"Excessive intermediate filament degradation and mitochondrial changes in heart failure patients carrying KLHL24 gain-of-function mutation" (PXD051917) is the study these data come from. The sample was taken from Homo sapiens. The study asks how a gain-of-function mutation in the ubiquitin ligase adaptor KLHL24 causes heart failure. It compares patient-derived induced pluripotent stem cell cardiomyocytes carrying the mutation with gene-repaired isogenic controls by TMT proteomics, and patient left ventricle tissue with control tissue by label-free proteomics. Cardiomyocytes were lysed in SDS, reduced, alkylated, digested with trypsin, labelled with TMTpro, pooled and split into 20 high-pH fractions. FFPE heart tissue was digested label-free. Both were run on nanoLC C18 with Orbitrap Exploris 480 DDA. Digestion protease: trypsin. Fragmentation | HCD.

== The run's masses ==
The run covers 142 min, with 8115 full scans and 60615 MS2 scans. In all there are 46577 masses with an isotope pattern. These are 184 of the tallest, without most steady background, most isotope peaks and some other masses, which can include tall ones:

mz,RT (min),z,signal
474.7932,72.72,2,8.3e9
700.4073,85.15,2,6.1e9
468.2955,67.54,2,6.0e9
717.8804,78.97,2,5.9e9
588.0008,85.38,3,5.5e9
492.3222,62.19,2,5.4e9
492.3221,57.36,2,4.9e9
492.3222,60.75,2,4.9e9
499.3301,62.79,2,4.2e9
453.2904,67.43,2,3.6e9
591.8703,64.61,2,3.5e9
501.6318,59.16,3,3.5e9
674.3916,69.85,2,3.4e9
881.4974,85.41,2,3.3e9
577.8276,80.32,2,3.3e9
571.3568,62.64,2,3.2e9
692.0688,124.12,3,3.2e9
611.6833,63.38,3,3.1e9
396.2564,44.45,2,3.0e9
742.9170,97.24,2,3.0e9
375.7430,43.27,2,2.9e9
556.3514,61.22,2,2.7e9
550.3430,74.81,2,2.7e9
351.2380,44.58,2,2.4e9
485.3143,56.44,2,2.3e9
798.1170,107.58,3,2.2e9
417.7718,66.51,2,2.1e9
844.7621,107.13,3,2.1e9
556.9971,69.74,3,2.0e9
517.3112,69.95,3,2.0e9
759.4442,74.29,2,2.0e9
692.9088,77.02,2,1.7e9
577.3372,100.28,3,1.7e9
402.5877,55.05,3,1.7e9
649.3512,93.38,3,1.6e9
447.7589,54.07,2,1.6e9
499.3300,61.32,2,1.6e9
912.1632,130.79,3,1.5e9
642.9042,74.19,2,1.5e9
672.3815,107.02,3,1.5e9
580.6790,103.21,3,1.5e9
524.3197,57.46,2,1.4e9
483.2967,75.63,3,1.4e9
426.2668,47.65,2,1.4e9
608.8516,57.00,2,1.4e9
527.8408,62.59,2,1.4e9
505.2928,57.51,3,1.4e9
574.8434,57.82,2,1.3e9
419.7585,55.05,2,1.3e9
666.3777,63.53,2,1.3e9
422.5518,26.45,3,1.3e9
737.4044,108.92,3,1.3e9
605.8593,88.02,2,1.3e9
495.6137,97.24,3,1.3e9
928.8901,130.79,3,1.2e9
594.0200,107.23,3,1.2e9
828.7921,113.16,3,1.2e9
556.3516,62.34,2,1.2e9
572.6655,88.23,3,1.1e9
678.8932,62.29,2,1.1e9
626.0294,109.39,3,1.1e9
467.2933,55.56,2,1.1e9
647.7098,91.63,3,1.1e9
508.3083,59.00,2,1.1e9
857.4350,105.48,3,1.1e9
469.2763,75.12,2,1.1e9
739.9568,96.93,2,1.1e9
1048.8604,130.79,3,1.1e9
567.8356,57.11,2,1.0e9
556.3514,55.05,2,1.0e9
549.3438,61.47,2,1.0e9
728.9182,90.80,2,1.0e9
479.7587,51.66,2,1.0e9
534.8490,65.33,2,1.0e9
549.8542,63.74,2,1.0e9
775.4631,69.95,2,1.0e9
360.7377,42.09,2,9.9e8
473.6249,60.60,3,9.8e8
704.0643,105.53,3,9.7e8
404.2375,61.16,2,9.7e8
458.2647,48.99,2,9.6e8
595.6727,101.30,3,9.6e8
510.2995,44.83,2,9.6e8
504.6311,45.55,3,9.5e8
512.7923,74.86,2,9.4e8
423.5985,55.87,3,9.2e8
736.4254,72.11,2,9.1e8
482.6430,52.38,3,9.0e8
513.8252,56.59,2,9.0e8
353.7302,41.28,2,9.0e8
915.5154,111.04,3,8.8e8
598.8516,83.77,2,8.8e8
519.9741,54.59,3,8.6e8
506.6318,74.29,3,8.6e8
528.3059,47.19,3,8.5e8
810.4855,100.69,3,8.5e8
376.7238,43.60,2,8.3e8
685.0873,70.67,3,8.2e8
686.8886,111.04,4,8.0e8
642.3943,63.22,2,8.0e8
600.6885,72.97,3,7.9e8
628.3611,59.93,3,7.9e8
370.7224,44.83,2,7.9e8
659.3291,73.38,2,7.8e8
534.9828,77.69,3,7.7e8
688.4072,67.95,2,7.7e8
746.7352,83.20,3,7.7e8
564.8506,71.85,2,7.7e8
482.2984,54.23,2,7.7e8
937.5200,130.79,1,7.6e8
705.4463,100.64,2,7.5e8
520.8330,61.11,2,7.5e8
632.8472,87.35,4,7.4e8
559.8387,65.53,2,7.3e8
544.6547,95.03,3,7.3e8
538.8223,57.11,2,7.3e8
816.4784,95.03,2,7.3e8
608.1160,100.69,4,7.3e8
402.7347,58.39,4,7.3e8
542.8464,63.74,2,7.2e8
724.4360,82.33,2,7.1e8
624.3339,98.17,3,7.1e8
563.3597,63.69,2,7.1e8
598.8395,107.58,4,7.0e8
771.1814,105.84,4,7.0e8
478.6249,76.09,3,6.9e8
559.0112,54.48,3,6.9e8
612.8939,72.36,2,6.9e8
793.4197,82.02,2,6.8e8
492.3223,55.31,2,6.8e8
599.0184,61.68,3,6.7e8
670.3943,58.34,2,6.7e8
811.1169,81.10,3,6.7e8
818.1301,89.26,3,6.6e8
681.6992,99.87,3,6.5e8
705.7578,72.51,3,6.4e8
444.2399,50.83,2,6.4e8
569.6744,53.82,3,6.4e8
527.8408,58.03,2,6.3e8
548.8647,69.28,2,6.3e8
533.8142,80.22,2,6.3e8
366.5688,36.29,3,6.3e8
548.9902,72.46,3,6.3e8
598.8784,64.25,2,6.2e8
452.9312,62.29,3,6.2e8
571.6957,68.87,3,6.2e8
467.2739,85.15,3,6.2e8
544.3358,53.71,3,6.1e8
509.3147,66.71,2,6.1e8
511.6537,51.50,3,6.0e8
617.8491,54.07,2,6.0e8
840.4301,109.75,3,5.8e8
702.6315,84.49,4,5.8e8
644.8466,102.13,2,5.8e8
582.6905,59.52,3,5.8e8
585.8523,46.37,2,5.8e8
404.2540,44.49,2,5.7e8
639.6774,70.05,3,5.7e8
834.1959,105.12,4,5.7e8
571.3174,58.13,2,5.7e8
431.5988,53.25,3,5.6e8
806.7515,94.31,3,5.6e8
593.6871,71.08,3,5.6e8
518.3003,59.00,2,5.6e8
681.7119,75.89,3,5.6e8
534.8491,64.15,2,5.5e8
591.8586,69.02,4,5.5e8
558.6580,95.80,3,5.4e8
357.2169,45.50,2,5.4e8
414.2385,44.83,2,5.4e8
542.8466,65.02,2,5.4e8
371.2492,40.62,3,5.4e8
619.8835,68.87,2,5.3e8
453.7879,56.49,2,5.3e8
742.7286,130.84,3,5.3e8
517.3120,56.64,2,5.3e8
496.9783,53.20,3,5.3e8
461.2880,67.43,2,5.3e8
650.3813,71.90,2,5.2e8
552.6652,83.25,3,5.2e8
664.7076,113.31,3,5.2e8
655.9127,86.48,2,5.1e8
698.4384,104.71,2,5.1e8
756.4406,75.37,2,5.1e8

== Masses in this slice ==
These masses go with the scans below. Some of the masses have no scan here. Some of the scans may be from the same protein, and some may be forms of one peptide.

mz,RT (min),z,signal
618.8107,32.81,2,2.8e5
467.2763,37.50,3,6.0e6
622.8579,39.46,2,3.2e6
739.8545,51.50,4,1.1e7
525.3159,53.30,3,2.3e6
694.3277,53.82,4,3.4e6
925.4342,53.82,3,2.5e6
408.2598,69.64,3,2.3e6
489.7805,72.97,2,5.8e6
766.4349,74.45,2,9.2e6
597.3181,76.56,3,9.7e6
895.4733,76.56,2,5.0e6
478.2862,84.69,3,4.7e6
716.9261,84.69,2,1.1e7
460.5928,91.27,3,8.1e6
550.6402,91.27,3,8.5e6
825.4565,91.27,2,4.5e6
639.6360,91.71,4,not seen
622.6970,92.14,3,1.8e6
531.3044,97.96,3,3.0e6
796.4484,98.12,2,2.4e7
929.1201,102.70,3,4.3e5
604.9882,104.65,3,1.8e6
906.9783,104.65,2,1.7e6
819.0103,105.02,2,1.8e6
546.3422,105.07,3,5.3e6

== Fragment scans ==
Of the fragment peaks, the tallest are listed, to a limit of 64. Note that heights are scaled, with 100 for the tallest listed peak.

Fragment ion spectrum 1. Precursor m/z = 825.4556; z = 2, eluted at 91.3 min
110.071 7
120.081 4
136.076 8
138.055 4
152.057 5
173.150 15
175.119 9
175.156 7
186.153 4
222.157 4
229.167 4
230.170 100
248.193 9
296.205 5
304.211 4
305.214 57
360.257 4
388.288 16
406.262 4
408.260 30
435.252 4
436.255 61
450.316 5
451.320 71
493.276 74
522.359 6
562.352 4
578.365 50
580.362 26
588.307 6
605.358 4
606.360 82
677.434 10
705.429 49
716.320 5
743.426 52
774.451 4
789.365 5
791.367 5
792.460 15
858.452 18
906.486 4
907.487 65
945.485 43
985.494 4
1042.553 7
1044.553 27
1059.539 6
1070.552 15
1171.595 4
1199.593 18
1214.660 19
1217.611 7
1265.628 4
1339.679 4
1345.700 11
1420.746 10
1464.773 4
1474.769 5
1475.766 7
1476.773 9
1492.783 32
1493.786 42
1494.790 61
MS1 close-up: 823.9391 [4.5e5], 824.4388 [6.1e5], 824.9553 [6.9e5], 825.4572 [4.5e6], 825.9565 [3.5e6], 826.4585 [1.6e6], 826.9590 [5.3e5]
Hits:
1) [+304.2071]-MGIVSDYEK[+304.2071] - very strong
Explained peaks: b3 = 606.36; b2 = 493.28; y1 = 451.32; b6 = 907.49; b1 = 436.26; cleaved tag = 305.21; y3 = 743.43; a3 = 578.37; b4 = 705.43; y5 = 945.49; a1 = 408.26; y6 = 1044.55; y2 = 580.36; y8 = 1214.66; y4 = 858.45; b8 = 1199.59; b5 = 792.46; b7 = 1070.55; a4 = 677.43; Imm-Y = 136.08; a7 = 1042.55; b5-H2O = 774.45; y2-H2O = 562.35; a8 = 1171.60

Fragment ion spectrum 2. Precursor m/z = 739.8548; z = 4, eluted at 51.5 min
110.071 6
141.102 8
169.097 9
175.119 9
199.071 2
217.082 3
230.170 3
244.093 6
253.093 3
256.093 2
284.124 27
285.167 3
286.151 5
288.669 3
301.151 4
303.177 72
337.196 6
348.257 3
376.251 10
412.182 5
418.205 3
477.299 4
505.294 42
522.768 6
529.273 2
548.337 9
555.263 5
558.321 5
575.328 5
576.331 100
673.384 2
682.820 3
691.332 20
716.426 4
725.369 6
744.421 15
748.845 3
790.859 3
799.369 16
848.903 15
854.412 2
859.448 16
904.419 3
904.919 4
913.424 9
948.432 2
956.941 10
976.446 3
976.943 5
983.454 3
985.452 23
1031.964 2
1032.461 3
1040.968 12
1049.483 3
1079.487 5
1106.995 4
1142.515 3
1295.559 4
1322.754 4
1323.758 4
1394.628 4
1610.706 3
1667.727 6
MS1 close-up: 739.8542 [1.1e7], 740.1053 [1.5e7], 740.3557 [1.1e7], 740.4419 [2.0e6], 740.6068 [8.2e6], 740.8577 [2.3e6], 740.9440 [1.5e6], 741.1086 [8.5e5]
Hits:
1) [+304.2071]-AEAPADQGSEVTDNQREEAVHDQR - very strong
Explained peaks: b3 = 576.33; y2 = 303.18; b2 = 505.29; int PAD = 284.12; y17++ = 985.45; y11++ = 691.33; y13++ = 799.37; b6 = 859.45; y14++ = 848.90; b5 = 744.42; y18-NH3++ = 1040.97; y16++ = 956.94; b1 = 376.25; a3 = 548.34; y15++ = 913.42; y1 = 175.12; int AP = 169.10; int AP-CO = 141.10; int DQ = 244.09; y6 = 725.37; Imm-H = 110.07; int PADQ = 412.18; y2-NH3 = 286.15; b3-H2O = 558.32; y17-NH3++ = 976.94; y4 = 555.26; a5 = 716.43; a2 = 477.30; y19++ = 1107.00; y15-NH3++ = 904.92; int SE = 217.08; y12++ = 748.85; y3 = 418.21; y11-NH3++ = 682.82; y18++ = 1049.48; y17-H2O++ = 976.45; y15-H2O++ = 904.42; y8 = 983.45; int HD = 253.09; y2-H2O = 285.17; y13-NH3++ = 790.86; y20++ = 1142.52; a1 = 348.26; y7 = 854.41; y16-NH3++ = 948.43; b4 = 673.38; int SE-H2O = 199.07

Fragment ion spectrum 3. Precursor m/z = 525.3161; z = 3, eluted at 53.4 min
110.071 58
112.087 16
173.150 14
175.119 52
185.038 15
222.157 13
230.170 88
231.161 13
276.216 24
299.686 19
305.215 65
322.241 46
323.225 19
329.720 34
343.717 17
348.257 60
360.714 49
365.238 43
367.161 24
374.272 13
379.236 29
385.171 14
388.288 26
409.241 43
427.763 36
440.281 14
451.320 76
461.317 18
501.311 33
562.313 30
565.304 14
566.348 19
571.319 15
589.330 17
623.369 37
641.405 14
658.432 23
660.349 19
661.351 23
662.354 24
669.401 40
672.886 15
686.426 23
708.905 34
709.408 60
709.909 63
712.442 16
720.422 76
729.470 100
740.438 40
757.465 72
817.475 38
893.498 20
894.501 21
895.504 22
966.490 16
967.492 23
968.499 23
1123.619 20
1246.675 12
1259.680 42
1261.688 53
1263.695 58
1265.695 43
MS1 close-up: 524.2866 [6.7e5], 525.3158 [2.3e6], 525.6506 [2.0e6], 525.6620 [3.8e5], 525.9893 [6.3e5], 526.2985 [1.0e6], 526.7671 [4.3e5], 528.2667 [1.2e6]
Hits:
1) [+304.2071]-RGPAAPPGDK[+304.2071] - very strong
Explained peaks: a5 = 729.47; y1 = 451.32; y4 = 720.42; b5 = 757.47; cleaved tag = 305.22; y4++ = 360.71; y5++ = 409.24; b5-NH3 = 740.44; b4-NH3 = 669.40; y5 = 817.48; y3 = 623.37; b6++ = 427.76; b2-NH3 = 501.31; b9++ = 562.31; b5++ = 379.24; int PPGD = 367.16; a4 = 658.43; b4 = 686.43; b9 = 1123.62; b3-NH3++ = 299.69; y2 = 566.35; b1 = 461.32; b4++ = 343.72; Imm-R-NH3 = 112.09; b1++ = 231.16

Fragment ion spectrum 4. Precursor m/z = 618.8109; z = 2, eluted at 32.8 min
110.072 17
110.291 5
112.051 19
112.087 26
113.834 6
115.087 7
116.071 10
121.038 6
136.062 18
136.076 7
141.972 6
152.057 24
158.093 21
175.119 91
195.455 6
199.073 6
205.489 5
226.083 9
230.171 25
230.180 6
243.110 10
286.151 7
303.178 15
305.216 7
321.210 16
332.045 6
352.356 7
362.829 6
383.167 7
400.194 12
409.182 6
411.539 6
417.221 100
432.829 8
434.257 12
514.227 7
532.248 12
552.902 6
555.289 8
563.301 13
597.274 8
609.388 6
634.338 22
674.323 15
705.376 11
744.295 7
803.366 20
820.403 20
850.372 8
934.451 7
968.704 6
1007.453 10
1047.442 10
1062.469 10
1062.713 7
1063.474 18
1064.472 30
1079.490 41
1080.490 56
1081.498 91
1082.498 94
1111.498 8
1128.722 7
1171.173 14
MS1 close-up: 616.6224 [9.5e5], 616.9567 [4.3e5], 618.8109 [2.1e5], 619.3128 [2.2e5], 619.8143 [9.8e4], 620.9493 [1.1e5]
Hits:
1) [+304.2071]-EEAADNQR - very strong
Explained peaks: y3 = 417.22; y1 = 175.12; Imm-R-NH3 = 112.09; b3 = 634.34; y1-NH3 = 158.09; b5 = 820.40; y7 = 803.37; y2 = 303.18; y6 = 674.32; b2 = 563.30; y4 = 532.25; y3-NH3 = 400.19; b1 = 434.26; b4 = 705.38; y2-NH3 = 286.15; cleaved tag = 305.22; b6 = 934.45

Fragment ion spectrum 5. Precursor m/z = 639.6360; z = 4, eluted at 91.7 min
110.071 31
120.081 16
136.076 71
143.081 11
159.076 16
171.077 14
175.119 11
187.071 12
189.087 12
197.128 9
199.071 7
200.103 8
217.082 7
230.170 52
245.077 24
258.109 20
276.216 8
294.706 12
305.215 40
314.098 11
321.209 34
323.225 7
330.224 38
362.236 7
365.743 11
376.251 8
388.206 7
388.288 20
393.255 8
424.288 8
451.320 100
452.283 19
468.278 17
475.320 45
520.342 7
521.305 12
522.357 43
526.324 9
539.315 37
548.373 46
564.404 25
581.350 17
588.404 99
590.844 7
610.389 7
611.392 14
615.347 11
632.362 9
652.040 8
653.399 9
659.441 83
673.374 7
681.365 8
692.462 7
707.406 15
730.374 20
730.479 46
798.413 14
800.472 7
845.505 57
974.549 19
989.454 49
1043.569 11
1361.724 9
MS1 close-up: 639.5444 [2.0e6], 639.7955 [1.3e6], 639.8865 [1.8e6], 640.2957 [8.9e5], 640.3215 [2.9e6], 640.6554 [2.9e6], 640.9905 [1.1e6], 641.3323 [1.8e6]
Hits:
1) [+304.2071]-RLVEEVTDDK[+304.2071]TLPK[+304.2071] - strong
Explained peaks: y1 = 451.32; y2 = 548.37; cleaved tag = 305.22; b9 = 1361.72; b11+++ = 632.36; b9++ = 681.37

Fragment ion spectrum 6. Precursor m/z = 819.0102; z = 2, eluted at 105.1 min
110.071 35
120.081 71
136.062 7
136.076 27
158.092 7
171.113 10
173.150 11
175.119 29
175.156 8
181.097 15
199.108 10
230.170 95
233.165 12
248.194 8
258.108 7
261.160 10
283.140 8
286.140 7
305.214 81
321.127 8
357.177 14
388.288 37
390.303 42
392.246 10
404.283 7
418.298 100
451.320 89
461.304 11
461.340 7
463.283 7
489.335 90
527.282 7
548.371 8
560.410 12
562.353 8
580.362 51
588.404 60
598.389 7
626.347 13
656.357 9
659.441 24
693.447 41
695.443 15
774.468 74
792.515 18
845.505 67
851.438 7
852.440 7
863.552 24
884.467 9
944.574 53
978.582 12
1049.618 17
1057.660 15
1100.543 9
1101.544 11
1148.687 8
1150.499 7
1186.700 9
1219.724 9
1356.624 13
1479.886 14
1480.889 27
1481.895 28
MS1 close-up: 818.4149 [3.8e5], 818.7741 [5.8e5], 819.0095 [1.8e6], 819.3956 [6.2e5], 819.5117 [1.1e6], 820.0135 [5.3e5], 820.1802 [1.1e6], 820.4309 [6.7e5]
Hits:
1) [+304.2071]-LAVADAVIEK[+304.2071] - very strong
Explained peaks: b1 = 418.30; b2 = 489.34; y1 = 451.32; cleaved tag = 305.21; b5 = 774.47; b6 = 845.51; b3 = 588.40; b7 = 944.57; y2 = 580.36; a1 = 390.30; y3 = 693.45; b4 = 659.44; y5 = 863.55; y4 = 792.52; y7 = 1049.62; b8 = 1057.66; int AVAD = 357.18; y6 = 978.58; a3 = 560.41; int AV = 171.11; y9 = 1219.72; b9 = 1186.70; y8 = 1148.69; y2-H2O = 562.35; int VAD = 286.14; int ADA = 258.11; a2 = 461.34

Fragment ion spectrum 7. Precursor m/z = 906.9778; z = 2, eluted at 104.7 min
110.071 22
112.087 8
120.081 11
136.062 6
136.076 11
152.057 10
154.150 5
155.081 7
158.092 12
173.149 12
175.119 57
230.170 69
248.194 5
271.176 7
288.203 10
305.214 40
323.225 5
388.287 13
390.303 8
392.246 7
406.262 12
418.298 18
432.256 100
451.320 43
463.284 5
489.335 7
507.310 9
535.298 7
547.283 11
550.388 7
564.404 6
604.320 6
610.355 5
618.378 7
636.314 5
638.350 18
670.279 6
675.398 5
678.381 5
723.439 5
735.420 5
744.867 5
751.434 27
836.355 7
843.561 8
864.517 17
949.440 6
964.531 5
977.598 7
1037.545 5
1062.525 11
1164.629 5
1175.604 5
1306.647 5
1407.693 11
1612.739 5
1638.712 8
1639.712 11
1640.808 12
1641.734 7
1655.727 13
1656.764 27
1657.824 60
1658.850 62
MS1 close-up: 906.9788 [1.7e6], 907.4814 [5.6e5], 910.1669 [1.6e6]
Hits:
1) [+304.2071]-TTMILLC[+57.0215]EDGSLR - very strong
Explained peaks: y4 = 432.26; y1 = 175.12; cleaved tag = 305.21; b4 = 751.43; b3 = 638.35; b5 = 864.52; y1-NH3 = 158.09; b1 = 406.26; y5 = 547.28; y12 = 1407.69; y9 = 1062.53; y2 = 288.20; b2 = 507.31; Imm-R-NH3 = 112.09; b6 = 977.60; y7 = 836.36; y2-NH3 = 271.18; y8 = 949.44; y10 = 1175.60; y11 = 1306.65; a3 = 610.36; a4 = 723.44

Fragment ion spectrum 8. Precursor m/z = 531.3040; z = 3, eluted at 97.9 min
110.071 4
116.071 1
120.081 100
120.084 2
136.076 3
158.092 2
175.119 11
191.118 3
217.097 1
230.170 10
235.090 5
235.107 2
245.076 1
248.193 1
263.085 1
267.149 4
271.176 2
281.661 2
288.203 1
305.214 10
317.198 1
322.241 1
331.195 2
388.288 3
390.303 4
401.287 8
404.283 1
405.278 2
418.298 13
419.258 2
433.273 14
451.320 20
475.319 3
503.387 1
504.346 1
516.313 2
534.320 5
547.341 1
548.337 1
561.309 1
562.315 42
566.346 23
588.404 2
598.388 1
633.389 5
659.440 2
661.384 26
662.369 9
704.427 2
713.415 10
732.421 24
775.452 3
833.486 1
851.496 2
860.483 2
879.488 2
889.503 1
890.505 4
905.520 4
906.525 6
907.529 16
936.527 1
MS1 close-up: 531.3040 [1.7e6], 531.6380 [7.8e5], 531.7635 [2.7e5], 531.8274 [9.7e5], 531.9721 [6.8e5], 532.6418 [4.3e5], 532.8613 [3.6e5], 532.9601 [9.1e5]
Hits:
1) [+304.2071]-QEVAFFDK[+304.2071] - very strong
Explained peaks: Imm-F = 120.08; b2 = 562.32; b3 = 661.38; b4 = 732.42; y2 = 566.35; y1 = 451.32; b1 = 433.27; y3 = 713.42; cleaved tag = 305.21; a3 = 633.39; a2 = 534.32; a4 = 704.43; b5 = 879.49; a1 = 405.28; y4 = 860.48; a5 = 851.50; y2-H2O = 548.34

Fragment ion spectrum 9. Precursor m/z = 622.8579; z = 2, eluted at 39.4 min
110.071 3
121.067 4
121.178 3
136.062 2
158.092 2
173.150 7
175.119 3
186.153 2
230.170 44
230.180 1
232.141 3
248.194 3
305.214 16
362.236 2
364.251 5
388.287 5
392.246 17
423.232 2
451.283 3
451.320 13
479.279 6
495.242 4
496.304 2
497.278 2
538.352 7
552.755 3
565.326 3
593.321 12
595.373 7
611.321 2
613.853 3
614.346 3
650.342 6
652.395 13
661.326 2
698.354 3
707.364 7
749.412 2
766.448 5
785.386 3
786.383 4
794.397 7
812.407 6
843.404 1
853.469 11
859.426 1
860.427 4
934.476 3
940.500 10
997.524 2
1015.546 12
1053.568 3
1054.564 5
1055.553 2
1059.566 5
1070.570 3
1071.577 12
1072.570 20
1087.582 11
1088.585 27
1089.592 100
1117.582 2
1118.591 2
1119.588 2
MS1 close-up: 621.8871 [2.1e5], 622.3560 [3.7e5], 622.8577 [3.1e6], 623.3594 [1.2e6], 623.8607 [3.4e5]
Hits:
1) [+304.2071]-SSNGGSK[+304.2071] - very strong
Explained peaks: b1 = 392.25; cleaved tag = 305.21; y1 = 451.32; y4 = 652.40; b3 = 593.32; y6 = 853.47; y2 = 538.35; b5 = 707.36; y3 = 595.37; b6 = 794.40; b4 = 650.34; b2 = 479.28; a1 = 364.25; precursor-NH3++ = 614.35; a2 = 451.28; a3 = 565.33; precursor-H2O++ = 613.85; y5-NH3 = 749.41

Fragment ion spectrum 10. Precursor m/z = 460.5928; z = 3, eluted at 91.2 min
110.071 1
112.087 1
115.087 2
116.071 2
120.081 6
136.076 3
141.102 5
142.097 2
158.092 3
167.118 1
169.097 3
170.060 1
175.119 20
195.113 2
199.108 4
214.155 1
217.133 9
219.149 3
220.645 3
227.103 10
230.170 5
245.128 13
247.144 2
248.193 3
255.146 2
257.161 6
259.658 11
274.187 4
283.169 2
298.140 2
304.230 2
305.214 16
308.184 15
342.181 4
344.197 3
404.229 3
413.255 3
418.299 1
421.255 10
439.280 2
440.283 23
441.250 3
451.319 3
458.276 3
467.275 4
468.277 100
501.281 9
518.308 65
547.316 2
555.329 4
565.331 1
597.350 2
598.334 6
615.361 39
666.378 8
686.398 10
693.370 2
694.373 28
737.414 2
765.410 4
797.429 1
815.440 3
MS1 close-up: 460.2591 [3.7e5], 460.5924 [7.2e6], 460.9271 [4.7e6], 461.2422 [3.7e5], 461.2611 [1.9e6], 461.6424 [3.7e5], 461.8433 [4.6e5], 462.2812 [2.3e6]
Hits:
1) [+304.2071]-YPEAPPFVR - very strong
Explained peaks: b1 = 468.28; y4 = 518.31; y5 = 615.36; b3 = 694.37; a1 = 440.28; y1 = 175.12; cleaved tag = 305.21; y5++ = 308.18; int PF = 245.13; y4++ = 259.66; int PE = 227.10; y6 = 686.40; y3 = 421.26; int PF-CO = 217.13; y4-NH3 = 501.28; a3 = 666.38; y5-NH3 = 598.33; y2-NH3 = 257.16; Imm-F = 120.08; int AP-CO = 141.10; y2 = 274.19; b4 = 765.41; int PE-CO = 199.11; int PPF = 342.18; y3-NH3 = 404.23; Imm-Y = 136.08; int FV-CO = 219.15; int PPFV = 441.25; int AP = 169.10; int PFV = 344.20; y1-NH3 = 158.09; y7 = 815.44; a4 = 737.41; int FV = 247.14; int PP = 195.11; int PEA = 298.14; b2-H2O = 547.32; b2 = 565.33; y7-H2O = 797.43; Imm-R-NH3 = 112.09; int PP-CO = 167.12

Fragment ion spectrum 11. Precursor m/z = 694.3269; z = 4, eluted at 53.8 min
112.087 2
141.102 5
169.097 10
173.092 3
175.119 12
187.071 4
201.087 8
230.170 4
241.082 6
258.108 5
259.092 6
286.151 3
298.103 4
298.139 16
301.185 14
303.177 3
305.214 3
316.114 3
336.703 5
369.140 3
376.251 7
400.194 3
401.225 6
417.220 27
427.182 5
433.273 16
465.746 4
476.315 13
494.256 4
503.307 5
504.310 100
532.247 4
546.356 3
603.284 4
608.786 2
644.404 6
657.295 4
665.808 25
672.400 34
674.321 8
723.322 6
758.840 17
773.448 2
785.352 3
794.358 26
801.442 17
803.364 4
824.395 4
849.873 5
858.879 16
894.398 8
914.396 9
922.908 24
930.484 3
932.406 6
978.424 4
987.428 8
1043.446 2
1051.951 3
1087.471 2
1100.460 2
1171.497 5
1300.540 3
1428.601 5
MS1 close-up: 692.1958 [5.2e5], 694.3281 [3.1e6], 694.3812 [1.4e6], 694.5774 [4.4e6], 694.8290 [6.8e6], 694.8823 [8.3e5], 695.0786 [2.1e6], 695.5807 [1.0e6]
Against scan 4, this peptide measures about 1537.67 Da heavier. The peaks in common include scan 4's y1, y2, y3, y4, y6 and y7.
Hits:
1) [+304.2071]-AGAPAEEGAEAADNQREEAADNQR - very strong
Explained peaks: b3 = 504.31; b5 = 672.40; y3 = 417.22; y14++ = 794.36; y11++ = 665.81; y17++ = 922.91; y13++ = 758.84; b6 = 801.44; y15++ = 858.88; int PAE = 298.14; b2 = 433.27; a3 = 476.32; y1 = 175.12; int AP = 169.10; y8-H2O = 914.40; y6 = 674.32; int AE = 201.09; y18++ = 987.43; y16++ = 894.40; b1 = 376.25; int EE-H2O = 241.08; y12++ = 723.32; y8 = 932.41; a5 = 644.40; int EE = 259.09; int AP-CO = 141.10; int EGA = 258.11; int PAEE = 427.18; y15-H2O++ = 849.87; y12-NH3 = 1428.60; y5 = 603.28; int EEG-H2O = 298.10; y7 = 803.36; y6-NH3 = 657.30; int EG = 187.07; y18-H2O++ = 978.42; y4 = 532.25; int AE-CO = 173.09; int EEG = 316.11; y3-NH3 = 400.19; y19++ = 1051.95; y7-H2O = 785.35; b7 = 930.48; cleaved tag = 305.21; y2-NH3 = 286.15; y2 = 303.18; Imm-R-NH3 = 112.09; a6 = 773.45; y19-NH3++ = 1043.45; y10++ = 608.79; y20++ = 1087.47

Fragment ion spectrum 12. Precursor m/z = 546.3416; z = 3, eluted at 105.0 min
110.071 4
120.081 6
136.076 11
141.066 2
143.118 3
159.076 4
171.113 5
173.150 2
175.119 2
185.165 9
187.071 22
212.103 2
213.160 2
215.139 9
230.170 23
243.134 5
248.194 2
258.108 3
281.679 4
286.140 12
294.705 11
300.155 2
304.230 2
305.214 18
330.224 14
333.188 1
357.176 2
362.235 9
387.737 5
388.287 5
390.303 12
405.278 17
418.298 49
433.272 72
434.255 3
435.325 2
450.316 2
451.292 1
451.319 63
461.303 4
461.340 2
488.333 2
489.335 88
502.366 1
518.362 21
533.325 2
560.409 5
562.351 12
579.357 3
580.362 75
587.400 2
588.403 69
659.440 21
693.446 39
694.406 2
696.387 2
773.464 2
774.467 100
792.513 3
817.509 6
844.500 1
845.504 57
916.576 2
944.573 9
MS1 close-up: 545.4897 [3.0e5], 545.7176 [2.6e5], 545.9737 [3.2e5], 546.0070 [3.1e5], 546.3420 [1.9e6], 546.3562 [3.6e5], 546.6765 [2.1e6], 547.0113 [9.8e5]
The same neutral mass as scan 6, in a different charge state and at about the same time. The peaks in common include that scan's b4, b5, b6, b7, y1, y2, y3 and y4.
Hits:
1) [+304.2071]-LAVADAVIEK[+304.2071] - very strong
Explained peaks: b5 = 774.47; b2 = 489.34; y2 = 580.36; b3 = 588.40; y1 = 451.32; b6 = 845.50; b1 = 418.30; y3 = 693.45; int AD = 187.07; b4 = 659.44; cleaved tag = 305.21; a1 = 390.30; int VAD = 286.14; y2-H2O = 562.35; int IE-CO = 215.14; b7 = 944.57; int VI-CO = 185.17; a6 = 817.51; int IE = 243.13; int AV = 171.11; a3 = 560.41; y2-H2O++ = 281.68; int AD-CO = 159.08; int AV-CO = 143.12; int ADA = 258.11; y4 = 792.51; a2 = 461.34; int AVAD = 357.18; a7 = 916.58; int VI = 213.16

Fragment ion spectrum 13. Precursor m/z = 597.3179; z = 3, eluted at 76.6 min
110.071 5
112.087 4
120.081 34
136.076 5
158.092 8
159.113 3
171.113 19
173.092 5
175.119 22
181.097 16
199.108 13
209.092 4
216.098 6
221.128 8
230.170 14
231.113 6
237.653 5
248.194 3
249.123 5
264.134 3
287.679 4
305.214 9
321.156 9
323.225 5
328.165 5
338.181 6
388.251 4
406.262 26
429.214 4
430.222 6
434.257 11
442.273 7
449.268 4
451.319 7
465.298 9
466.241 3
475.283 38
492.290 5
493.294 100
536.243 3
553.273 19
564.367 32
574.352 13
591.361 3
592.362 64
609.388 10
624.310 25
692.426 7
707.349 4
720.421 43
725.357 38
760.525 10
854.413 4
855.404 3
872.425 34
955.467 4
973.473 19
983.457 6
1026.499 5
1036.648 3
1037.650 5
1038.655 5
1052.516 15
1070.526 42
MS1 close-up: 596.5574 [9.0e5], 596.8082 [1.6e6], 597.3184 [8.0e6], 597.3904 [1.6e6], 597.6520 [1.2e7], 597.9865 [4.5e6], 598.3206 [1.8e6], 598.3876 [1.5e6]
Hits:
1) [+304.2071]-TSVQPTFTASQYR - very strong
Explained peaks: b2 = 493.29; b3 = 592.36; b4 = 720.42; y9 = 1070.53; y6 = 725.36; b2-H2O = 475.28; y7 = 872.43; Imm-F = 120.08; a3 = 564.37; b1 = 406.26; y5 = 624.31; y1 = 175.12; y4 = 553.27; int PT-CO = 171.11; y8 = 973.47; int PT-H2O = 181.10; y9-H2O = 1052.52; int PT = 199.11; b3-H2O = 574.35; y2-NH3 = 321.16; a2 = 465.30; cleaved tag = 305.21; int TF-CO = 221.13; y1-NH3 = 158.09; a4 = 692.43; int TF-H2O = 231.11; y2 = 338.18; int SQ = 216.10; int TF = 249.12; Imm-Y = 136.08; int TA = 173.09; Imm-R-NH3 = 112.09; y7-H2O = 854.41; y8-H2O = 955.47; y6-H2O = 707.35; y4-NH3 = 536.24; y3 = 466.24; y7-NH3 = 855.40

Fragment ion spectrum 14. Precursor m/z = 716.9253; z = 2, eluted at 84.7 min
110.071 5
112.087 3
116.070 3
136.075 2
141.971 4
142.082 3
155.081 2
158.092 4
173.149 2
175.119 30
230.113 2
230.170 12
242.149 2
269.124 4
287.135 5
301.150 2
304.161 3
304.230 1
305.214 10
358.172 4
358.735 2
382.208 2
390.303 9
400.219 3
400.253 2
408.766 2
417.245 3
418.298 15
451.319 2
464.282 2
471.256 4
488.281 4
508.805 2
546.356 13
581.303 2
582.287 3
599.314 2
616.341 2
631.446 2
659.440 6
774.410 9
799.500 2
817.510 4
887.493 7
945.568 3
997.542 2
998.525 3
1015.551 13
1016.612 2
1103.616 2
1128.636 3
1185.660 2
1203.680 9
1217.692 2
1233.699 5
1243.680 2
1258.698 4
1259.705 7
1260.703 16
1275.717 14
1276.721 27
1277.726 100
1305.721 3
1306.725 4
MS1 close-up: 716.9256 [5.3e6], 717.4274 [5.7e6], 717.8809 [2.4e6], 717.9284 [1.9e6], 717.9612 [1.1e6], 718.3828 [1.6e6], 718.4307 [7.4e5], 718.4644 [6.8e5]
Hits:
1) [+304.2071]-IQIGTQAIER - very strong
Explained peaks: y1 = 175.12; b1 = 418.30; b2 = 546.36; y9 = 1015.55; cleaved tag = 305.21; a1 = 390.30; y7 = 774.41; y8 = 887.49; b3 = 659.44; y2-NH3 = 287.14; y1-NH3 = 158.09; int GTQA = 358.17; y4 = 488.28; b5 = 817.51; y4-NH3 = 471.26; y9-NH3 = 998.53; b6 = 945.57; Imm-R-NH3 = 112.09; y2 = 304.16; y3-NH3 = 400.22; y3 = 417.25; y5-NH3 = 599.31; y5 = 616.34; b7 = 1016.61; y9-H2O = 997.54; b5-H2O = 799.50; int TQA = 301.15; a3 = 631.45

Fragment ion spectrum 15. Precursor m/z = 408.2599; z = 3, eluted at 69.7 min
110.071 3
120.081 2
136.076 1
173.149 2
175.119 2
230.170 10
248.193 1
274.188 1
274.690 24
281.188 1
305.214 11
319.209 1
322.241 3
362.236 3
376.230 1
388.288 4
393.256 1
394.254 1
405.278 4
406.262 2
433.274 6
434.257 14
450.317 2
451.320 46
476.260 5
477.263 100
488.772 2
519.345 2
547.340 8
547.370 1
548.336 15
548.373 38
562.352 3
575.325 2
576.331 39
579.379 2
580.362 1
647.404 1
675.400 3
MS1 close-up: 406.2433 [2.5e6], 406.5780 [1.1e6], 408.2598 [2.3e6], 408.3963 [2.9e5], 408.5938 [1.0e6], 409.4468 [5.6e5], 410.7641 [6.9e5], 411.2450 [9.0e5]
Hits: no confident match

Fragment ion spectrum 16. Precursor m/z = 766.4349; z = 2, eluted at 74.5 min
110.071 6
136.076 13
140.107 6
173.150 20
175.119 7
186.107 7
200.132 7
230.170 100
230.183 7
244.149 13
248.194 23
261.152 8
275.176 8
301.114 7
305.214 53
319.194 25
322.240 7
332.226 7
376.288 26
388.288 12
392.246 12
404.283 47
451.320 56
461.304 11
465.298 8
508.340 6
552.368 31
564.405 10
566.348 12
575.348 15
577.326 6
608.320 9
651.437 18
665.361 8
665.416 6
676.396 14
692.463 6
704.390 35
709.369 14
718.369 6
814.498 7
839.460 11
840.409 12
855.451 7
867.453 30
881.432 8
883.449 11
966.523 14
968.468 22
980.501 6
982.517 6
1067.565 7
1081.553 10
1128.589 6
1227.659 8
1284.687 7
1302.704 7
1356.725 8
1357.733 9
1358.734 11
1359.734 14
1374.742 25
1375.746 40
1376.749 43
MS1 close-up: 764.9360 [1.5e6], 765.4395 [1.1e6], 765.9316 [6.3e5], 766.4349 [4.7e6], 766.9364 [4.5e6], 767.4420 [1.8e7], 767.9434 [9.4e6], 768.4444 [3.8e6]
Hits:
1) [+304.2071]-SSETMQLK[+304.2071] - strong
Explained peaks: y1 = 451.32; cleaved tag = 305.21; b6 = 968.47; b4 = 709.37; b5 = 840.41; b1 = 392.25; y2 = 564.41; b7 = 1081.55; b3 = 608.32; y3 = 692.46

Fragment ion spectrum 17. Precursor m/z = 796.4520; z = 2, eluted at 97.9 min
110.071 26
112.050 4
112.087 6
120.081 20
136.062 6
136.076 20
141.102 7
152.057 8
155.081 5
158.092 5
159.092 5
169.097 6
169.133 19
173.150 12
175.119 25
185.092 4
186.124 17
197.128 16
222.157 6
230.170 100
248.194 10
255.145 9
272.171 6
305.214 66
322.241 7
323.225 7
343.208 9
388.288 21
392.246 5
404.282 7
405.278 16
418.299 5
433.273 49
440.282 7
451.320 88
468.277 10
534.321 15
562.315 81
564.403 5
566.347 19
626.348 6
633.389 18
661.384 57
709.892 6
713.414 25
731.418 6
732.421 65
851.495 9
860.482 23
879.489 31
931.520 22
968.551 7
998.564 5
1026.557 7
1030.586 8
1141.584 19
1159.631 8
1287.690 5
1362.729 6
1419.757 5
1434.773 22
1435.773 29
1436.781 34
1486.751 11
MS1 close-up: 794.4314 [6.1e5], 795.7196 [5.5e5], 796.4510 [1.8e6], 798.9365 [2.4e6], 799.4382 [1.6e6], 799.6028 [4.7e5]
Same neutral mass as scan 8, at another charge and at about the same time. The peaks in common include scan 8's b2, b3, b4, b5, y1, y2, y3 and y4.
Hits:
1) [+304.2071]-QEVAFFDK[+304.2071] - very strong
Explained peaks: y1 = 451.32; b2 = 562.32; cleaved tag = 305.21; b4 = 732.42; b3 = 661.38; b1 = 433.27; b5 = 879.49; y3 = 713.41; y4 = 860.48; y5 = 931.52; Imm-F = 120.08; y2 = 566.35; b7 = 1141.58; a3 = 633.39; a1 = 405.28; a2 = 534.32; a5 = 851.50; y7 = 1159.63; y6 = 1030.59; b6 = 1026.56; a6 = 998.56

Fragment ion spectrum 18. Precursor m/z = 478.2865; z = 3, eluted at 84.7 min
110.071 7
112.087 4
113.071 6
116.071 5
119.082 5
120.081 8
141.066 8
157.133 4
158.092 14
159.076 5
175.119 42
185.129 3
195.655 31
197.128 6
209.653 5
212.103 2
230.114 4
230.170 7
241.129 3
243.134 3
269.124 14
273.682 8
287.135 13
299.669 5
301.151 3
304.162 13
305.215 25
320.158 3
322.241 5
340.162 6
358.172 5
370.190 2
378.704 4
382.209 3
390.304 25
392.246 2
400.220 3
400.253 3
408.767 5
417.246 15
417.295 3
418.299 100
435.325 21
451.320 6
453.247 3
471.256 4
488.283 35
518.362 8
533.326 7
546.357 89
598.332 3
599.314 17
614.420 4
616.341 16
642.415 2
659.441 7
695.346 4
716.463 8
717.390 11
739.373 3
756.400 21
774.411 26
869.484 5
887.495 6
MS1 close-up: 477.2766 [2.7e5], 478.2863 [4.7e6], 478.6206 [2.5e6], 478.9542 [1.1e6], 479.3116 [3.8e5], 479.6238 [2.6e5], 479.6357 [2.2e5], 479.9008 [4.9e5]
The same neutral mass as scan 14, in a different charge state and at about the same time. Shared peaks include scan 14's b3, y1, y2, y3, y4, y5, y7 and y8.
Hits:
1) [+304.2071]-IQIGTQAIER - very strong
Explained peaks: b1 = 418.30; b2 = 546.36; y1 = 175.12; y4 = 488.28; y7 = 774.41; a1 = 390.30; cleaved tag = 305.22; y7-H2O = 756.40; y5-NH3 = 599.31; y5 = 616.34; y3 = 417.25; y1-NH3 = 158.09; y2 = 304.16; y2-NH3 = 287.14; y6 = 717.39; int GT-H2O = 141.07; a2 = 518.36; b4 = 716.46; b3 = 659.44; y8 = 887.50; y8-H2O = 869.48; int GTQA = 358.17; int GT = 159.08; y5-H2O++ = 299.67; int AI-CO = 157.13; int TQ = 230.11; y4-NH3 = 471.26; y7-H2O++ = 378.70; Imm-R-NH3 = 112.09; int TQA = 301.15; int AI = 185.13; y3-NH3 = 400.22; int IE = 243.13; y5-H2O = 598.33; b3-NH3 = 642.42; int TQ-H2O = 212.10

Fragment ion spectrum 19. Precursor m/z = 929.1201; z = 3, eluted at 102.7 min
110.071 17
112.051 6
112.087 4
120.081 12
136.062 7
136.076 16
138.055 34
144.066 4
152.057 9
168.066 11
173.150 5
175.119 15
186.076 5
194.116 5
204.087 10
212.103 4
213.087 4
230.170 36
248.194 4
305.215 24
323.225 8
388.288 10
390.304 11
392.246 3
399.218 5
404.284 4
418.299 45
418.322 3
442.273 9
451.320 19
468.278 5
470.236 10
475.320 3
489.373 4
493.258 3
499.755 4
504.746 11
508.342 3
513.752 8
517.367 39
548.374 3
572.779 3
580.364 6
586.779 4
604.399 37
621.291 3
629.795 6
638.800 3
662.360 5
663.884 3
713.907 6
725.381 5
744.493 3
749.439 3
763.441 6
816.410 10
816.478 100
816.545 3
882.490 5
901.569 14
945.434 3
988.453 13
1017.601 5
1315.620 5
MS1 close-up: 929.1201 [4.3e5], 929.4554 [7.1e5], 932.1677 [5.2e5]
Hits:
1) [+304.2071]-YTSC[+57.0215]ETGFK[+304.2071]DGDLFMSYR - strong
Explained peaks: cleaved tag = 305.22; Imm-Y = 136.08; y1 = 175.12; y8 = 988.45; Imm-F = 120.08; y6 = 816.41; b1 = 468.28; Imm-R-NH3 = 112.09; b5 = 945.43

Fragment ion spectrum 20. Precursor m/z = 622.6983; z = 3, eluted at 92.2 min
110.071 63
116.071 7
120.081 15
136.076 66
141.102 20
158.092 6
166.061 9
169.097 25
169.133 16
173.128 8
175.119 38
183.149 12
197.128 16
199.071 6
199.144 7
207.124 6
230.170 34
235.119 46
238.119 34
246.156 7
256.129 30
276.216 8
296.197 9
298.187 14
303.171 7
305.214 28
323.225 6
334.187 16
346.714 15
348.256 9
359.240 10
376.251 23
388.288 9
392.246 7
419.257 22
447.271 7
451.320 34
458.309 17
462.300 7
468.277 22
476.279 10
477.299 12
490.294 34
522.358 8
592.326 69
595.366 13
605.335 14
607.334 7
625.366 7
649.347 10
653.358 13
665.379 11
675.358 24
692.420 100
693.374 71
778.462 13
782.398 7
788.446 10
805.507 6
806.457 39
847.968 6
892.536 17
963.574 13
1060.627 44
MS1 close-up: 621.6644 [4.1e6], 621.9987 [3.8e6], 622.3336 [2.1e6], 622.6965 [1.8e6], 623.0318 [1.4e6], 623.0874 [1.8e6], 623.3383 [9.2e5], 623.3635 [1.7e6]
Hits:
1) [+304.2071]-ATDTLPASIPHVIAR - very strong
Explained peaks: y6 = 692.42; b4 = 693.37; b3 = 592.33; Imm-H = 110.07; int PH = 235.12; y10 = 1060.63; b5 = 806.46; y1 = 175.12; int PAS-H2O = 238.12; int PAS = 256.13; cleaved tag = 305.21; int PA = 169.10; b4-H2O = 675.36; b1 = 376.25; int PA-CO = 141.10; y4 = 458.31; y8 = 892.54; int PHV = 334.19; y6++ = 346.71; y5++ = 298.19; a5 = 778.46; y5 = 595.37; y9 = 963.57; b2 = 477.30; a4 = 665.38; b5-H2O = 788.45; y3 = 359.24; a1 = 348.26; y2 = 246.16; int IPHV = 447.27; int PH-CO = 207.12; y7 = 805.51; y1-NH3 = 158.09

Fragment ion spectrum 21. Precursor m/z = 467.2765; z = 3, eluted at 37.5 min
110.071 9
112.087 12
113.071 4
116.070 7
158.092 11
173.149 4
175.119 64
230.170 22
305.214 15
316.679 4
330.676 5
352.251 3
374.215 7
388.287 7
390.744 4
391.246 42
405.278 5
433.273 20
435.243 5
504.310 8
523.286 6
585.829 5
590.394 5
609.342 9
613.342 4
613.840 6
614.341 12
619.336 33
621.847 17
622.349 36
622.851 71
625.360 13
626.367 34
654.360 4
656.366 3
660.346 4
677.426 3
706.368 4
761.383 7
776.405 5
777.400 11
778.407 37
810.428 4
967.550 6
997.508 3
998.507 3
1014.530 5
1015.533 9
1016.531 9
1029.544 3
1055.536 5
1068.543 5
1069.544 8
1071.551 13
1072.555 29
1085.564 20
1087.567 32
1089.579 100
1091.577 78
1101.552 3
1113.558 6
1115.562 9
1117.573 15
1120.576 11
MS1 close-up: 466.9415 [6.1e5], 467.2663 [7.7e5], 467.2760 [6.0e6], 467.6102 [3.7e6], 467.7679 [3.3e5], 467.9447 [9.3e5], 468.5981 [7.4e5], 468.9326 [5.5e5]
Hits:
1) [+304.2071]-QADSSK[+304.2071]R - very strong
Explained peaks: y1 = 175.12; y4++ = 391.25; b3 = 619.34; b1 = 433.27; cleaved tag = 305.21; Imm-R-NH3 = 112.09; y1-NH3 = 158.09; b2 = 504.31; y6 = 967.55; y2-NH3 = 590.39; a1 = 405.28; b4 = 706.37; y3-NH3 = 677.43

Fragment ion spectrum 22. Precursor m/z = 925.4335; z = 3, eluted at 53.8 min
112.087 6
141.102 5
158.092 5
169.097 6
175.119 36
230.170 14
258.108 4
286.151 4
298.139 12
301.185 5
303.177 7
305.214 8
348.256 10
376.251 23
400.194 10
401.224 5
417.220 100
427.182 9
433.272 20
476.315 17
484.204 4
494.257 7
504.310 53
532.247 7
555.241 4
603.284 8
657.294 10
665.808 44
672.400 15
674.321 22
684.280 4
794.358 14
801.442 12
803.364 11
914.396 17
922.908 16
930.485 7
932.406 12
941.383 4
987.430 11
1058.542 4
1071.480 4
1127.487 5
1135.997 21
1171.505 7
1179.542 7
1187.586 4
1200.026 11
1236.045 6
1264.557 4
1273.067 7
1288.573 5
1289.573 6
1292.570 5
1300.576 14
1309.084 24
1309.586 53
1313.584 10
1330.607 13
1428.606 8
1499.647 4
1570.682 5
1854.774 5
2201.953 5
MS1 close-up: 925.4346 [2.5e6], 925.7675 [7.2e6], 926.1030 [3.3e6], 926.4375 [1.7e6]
The same neutral mass as scan 11, at another charge and at about the same time. Shared peaks include scan 11's y5, y6, y7, y8, y11++, y14++, y17++ and y18++.
Hits:
1) [+304.2071]-AGAPAEEGAEAADNQREEAADNQR - very strong
Explained peaks: y3 = 417.22; b3 = 504.31; y11++ = 665.81; y1 = 175.12; b1 = 376.25; y6 = 674.32; y21++ = 1136.00; b2 = 433.27; y8-H2O = 914.40; a3 = 476.32; y17++ = 922.91; b5 = 672.40; y14++ = 794.36; y11 = 1330.61; y8 = 932.41; int PAE = 298.14; b6 = 801.44; y23++ = 1200.03; y18++ = 987.43; y7 = 803.36; y3-NH3 = 400.19; a1 = 348.26; y11-NH3 = 1313.58; y6-NH3 = 657.29; int PAEE = 427.18; y12-NH3 = 1428.61; cleaved tag = 305.21; y5 = 603.28; y2 = 303.18; y4 = 532.25; b7 = 930.49; y22++ = 1171.51; b21++ = 1179.54; Imm-R-NH3 = 112.09; int AP = 169.10; y21-NH3++ = 1127.49; int AP-CO = 141.10; y1-NH3 = 158.09; y14-NH3 = 1570.68; y9-NH3 = 1071.48; y2-NH3 = 286.15; b10 = 1187.59; int PAEEGA = 555.24; y13-NH3 = 1499.65; int PAEEG = 484.20; b9 = 1058.54; int EGA = 258.11

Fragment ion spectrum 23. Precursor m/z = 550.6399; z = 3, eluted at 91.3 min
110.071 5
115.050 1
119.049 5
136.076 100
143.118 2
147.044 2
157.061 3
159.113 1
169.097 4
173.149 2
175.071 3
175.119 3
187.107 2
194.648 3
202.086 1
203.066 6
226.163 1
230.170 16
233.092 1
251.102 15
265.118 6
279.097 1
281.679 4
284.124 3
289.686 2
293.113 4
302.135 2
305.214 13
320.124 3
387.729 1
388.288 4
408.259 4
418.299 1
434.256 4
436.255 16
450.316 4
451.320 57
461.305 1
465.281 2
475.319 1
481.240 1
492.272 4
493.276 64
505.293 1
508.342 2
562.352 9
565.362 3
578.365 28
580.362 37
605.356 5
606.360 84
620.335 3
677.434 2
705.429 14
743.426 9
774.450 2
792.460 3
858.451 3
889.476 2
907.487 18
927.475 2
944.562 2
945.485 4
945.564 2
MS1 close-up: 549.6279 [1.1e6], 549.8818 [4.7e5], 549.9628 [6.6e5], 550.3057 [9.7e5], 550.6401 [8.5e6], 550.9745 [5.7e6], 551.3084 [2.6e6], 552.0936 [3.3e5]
Same neutral mass as scan 1, in a different charge state and at about the same time. The peaks in common include scan 1's b4, b5, b6, y1, y2, y3, y4 and y5.
Hits:
1) [+304.2071]-MGIVSDYEK[+304.2071] - very strong
Explained peaks: Imm-Y = 136.08; b3 = 606.36; b2 = 493.28; y1 = 451.32; y2 = 580.36; a3 = 578.37; b6 = 907.49; b1 = 436.26; int DY-CO = 251.10; b4 = 705.43; cleaved tag = 305.21; y3 = 743.43; y2-H2O = 562.35; int SD = 203.07; int YE-CO = 265.12; y2-H2O++ = 281.68; int YE = 293.11; y5 = 945.49; a1 = 408.26; int VS-H2O = 169.10; b5 = 792.46; int SD-CO = 175.07; y4 = 858.45; int VSD-H2O = 284.12; int VS = 187.11; int VSD = 302.14; b5-H2O = 774.45; a4 = 677.43; b6-H2O = 889.48; a2 = 465.28; y5-H2O = 927.48; int DY = 279.10; y1++ = 226.16; int VS-CO = 159.11

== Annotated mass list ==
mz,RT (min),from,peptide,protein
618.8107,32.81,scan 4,[+304.2071]-EEAADNQR,CCDC8
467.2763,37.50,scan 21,[+304.2071]-QADSSK[+304.2071]R,UBR4
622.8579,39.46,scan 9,[+304.2071]-SSNGGSK[+304.2071],UBR4
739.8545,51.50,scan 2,[+304.2071]-AEAPADQGSEVTDNQREEAVHDQR,CCDC8
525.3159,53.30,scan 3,[+304.2071]-RGPAAPPGDK[+304.2071],ABCB10
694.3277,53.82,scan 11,[+304.2071]-AGAPAEEGAEAADNQREEAADNQR,CCDC8
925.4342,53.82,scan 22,[+304.2071]-AGAPAEEGAEAADNQREEAADNQR,CCDC8
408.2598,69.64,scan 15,unknown,-
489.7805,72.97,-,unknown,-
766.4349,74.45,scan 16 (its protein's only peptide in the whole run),[+304.2071]-SSETMQLK[+304.2071],SLC7A6 (rests on one peptide)
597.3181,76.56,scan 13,[+304.2071]-TSVQPTFTASQYR,UBR4
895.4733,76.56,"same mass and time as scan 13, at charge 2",[+304.2071]-TSVQPTFTASQYR,UBR4
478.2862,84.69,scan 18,[+304.2071]-IQIGTQAIER,UBR4
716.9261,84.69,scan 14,[+304.2071]-IQIGTQAIER,UBR4
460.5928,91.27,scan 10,[+304.2071]-YPEAPPFVR,UBE2V1
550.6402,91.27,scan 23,[+304.2071]-MGIVSDYEK[+304.2071],UBA5
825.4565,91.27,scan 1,[+304.2071]-MGIVSDYEK[+304.2071],UBA5
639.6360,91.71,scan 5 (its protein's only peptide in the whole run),[+304.2071]-RLVEEVTDDK[+304.2071]TLPK[+304.2071],HDDC3 (rests on one peptide)
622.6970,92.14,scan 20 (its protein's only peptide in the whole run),[+304.2071]-ATDTLPASIPHVIAR,ACTR8 (rests on one peptide)
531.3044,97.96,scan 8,[+304.2071]-QEVAFFDK[+304.2071],ABCB10
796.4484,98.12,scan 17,[+304.2071]-QEVAFFDK[+304.2071],ABCB10
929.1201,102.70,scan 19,[+304.2071]-YTSC[+57.0215]ETGFK[+304.2071]DGDLFMSYR,NT5C2
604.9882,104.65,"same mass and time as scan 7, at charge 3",[+304.2071]-TTMILLC[+57.0215]EDGSLR,UBR4
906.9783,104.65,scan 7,[+304.2071]-TTMILLC[+57.0215]EDGSLR,UBR4
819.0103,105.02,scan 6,[+304.2071]-LAVADAVIEK[+304.2071],WARS2
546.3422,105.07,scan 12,[+304.2071]-LAVADAVIEK[+304.2071],WARS2

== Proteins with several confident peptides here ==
- Scans 2, 4, 11 and 22: 3 peptides of Coiled-coil domain-containing protein 8 (CCDC8, Q9H0W5). These scans cover residues 337-368 and 393-416 of its 538 residues.
- Scans 3, 8 and 17: 2 peptides of ATP-binding cassette sub-family B member 10, mitochondrial (ABCB10, Q9NRK6). These scans cover residues 135-144 and 258-265 of its 738 residues.
- Scans 7, 9, 13, 14, 18 and 21: 5 peptides of E3 ubiquitin-protein ligase UBR4 (UBR4, Q5T4S7). These scans cover residues 1932-1938, 2153-2159, 2228-2240, 2354-2363 and 3845-3857 of its 5183 residues.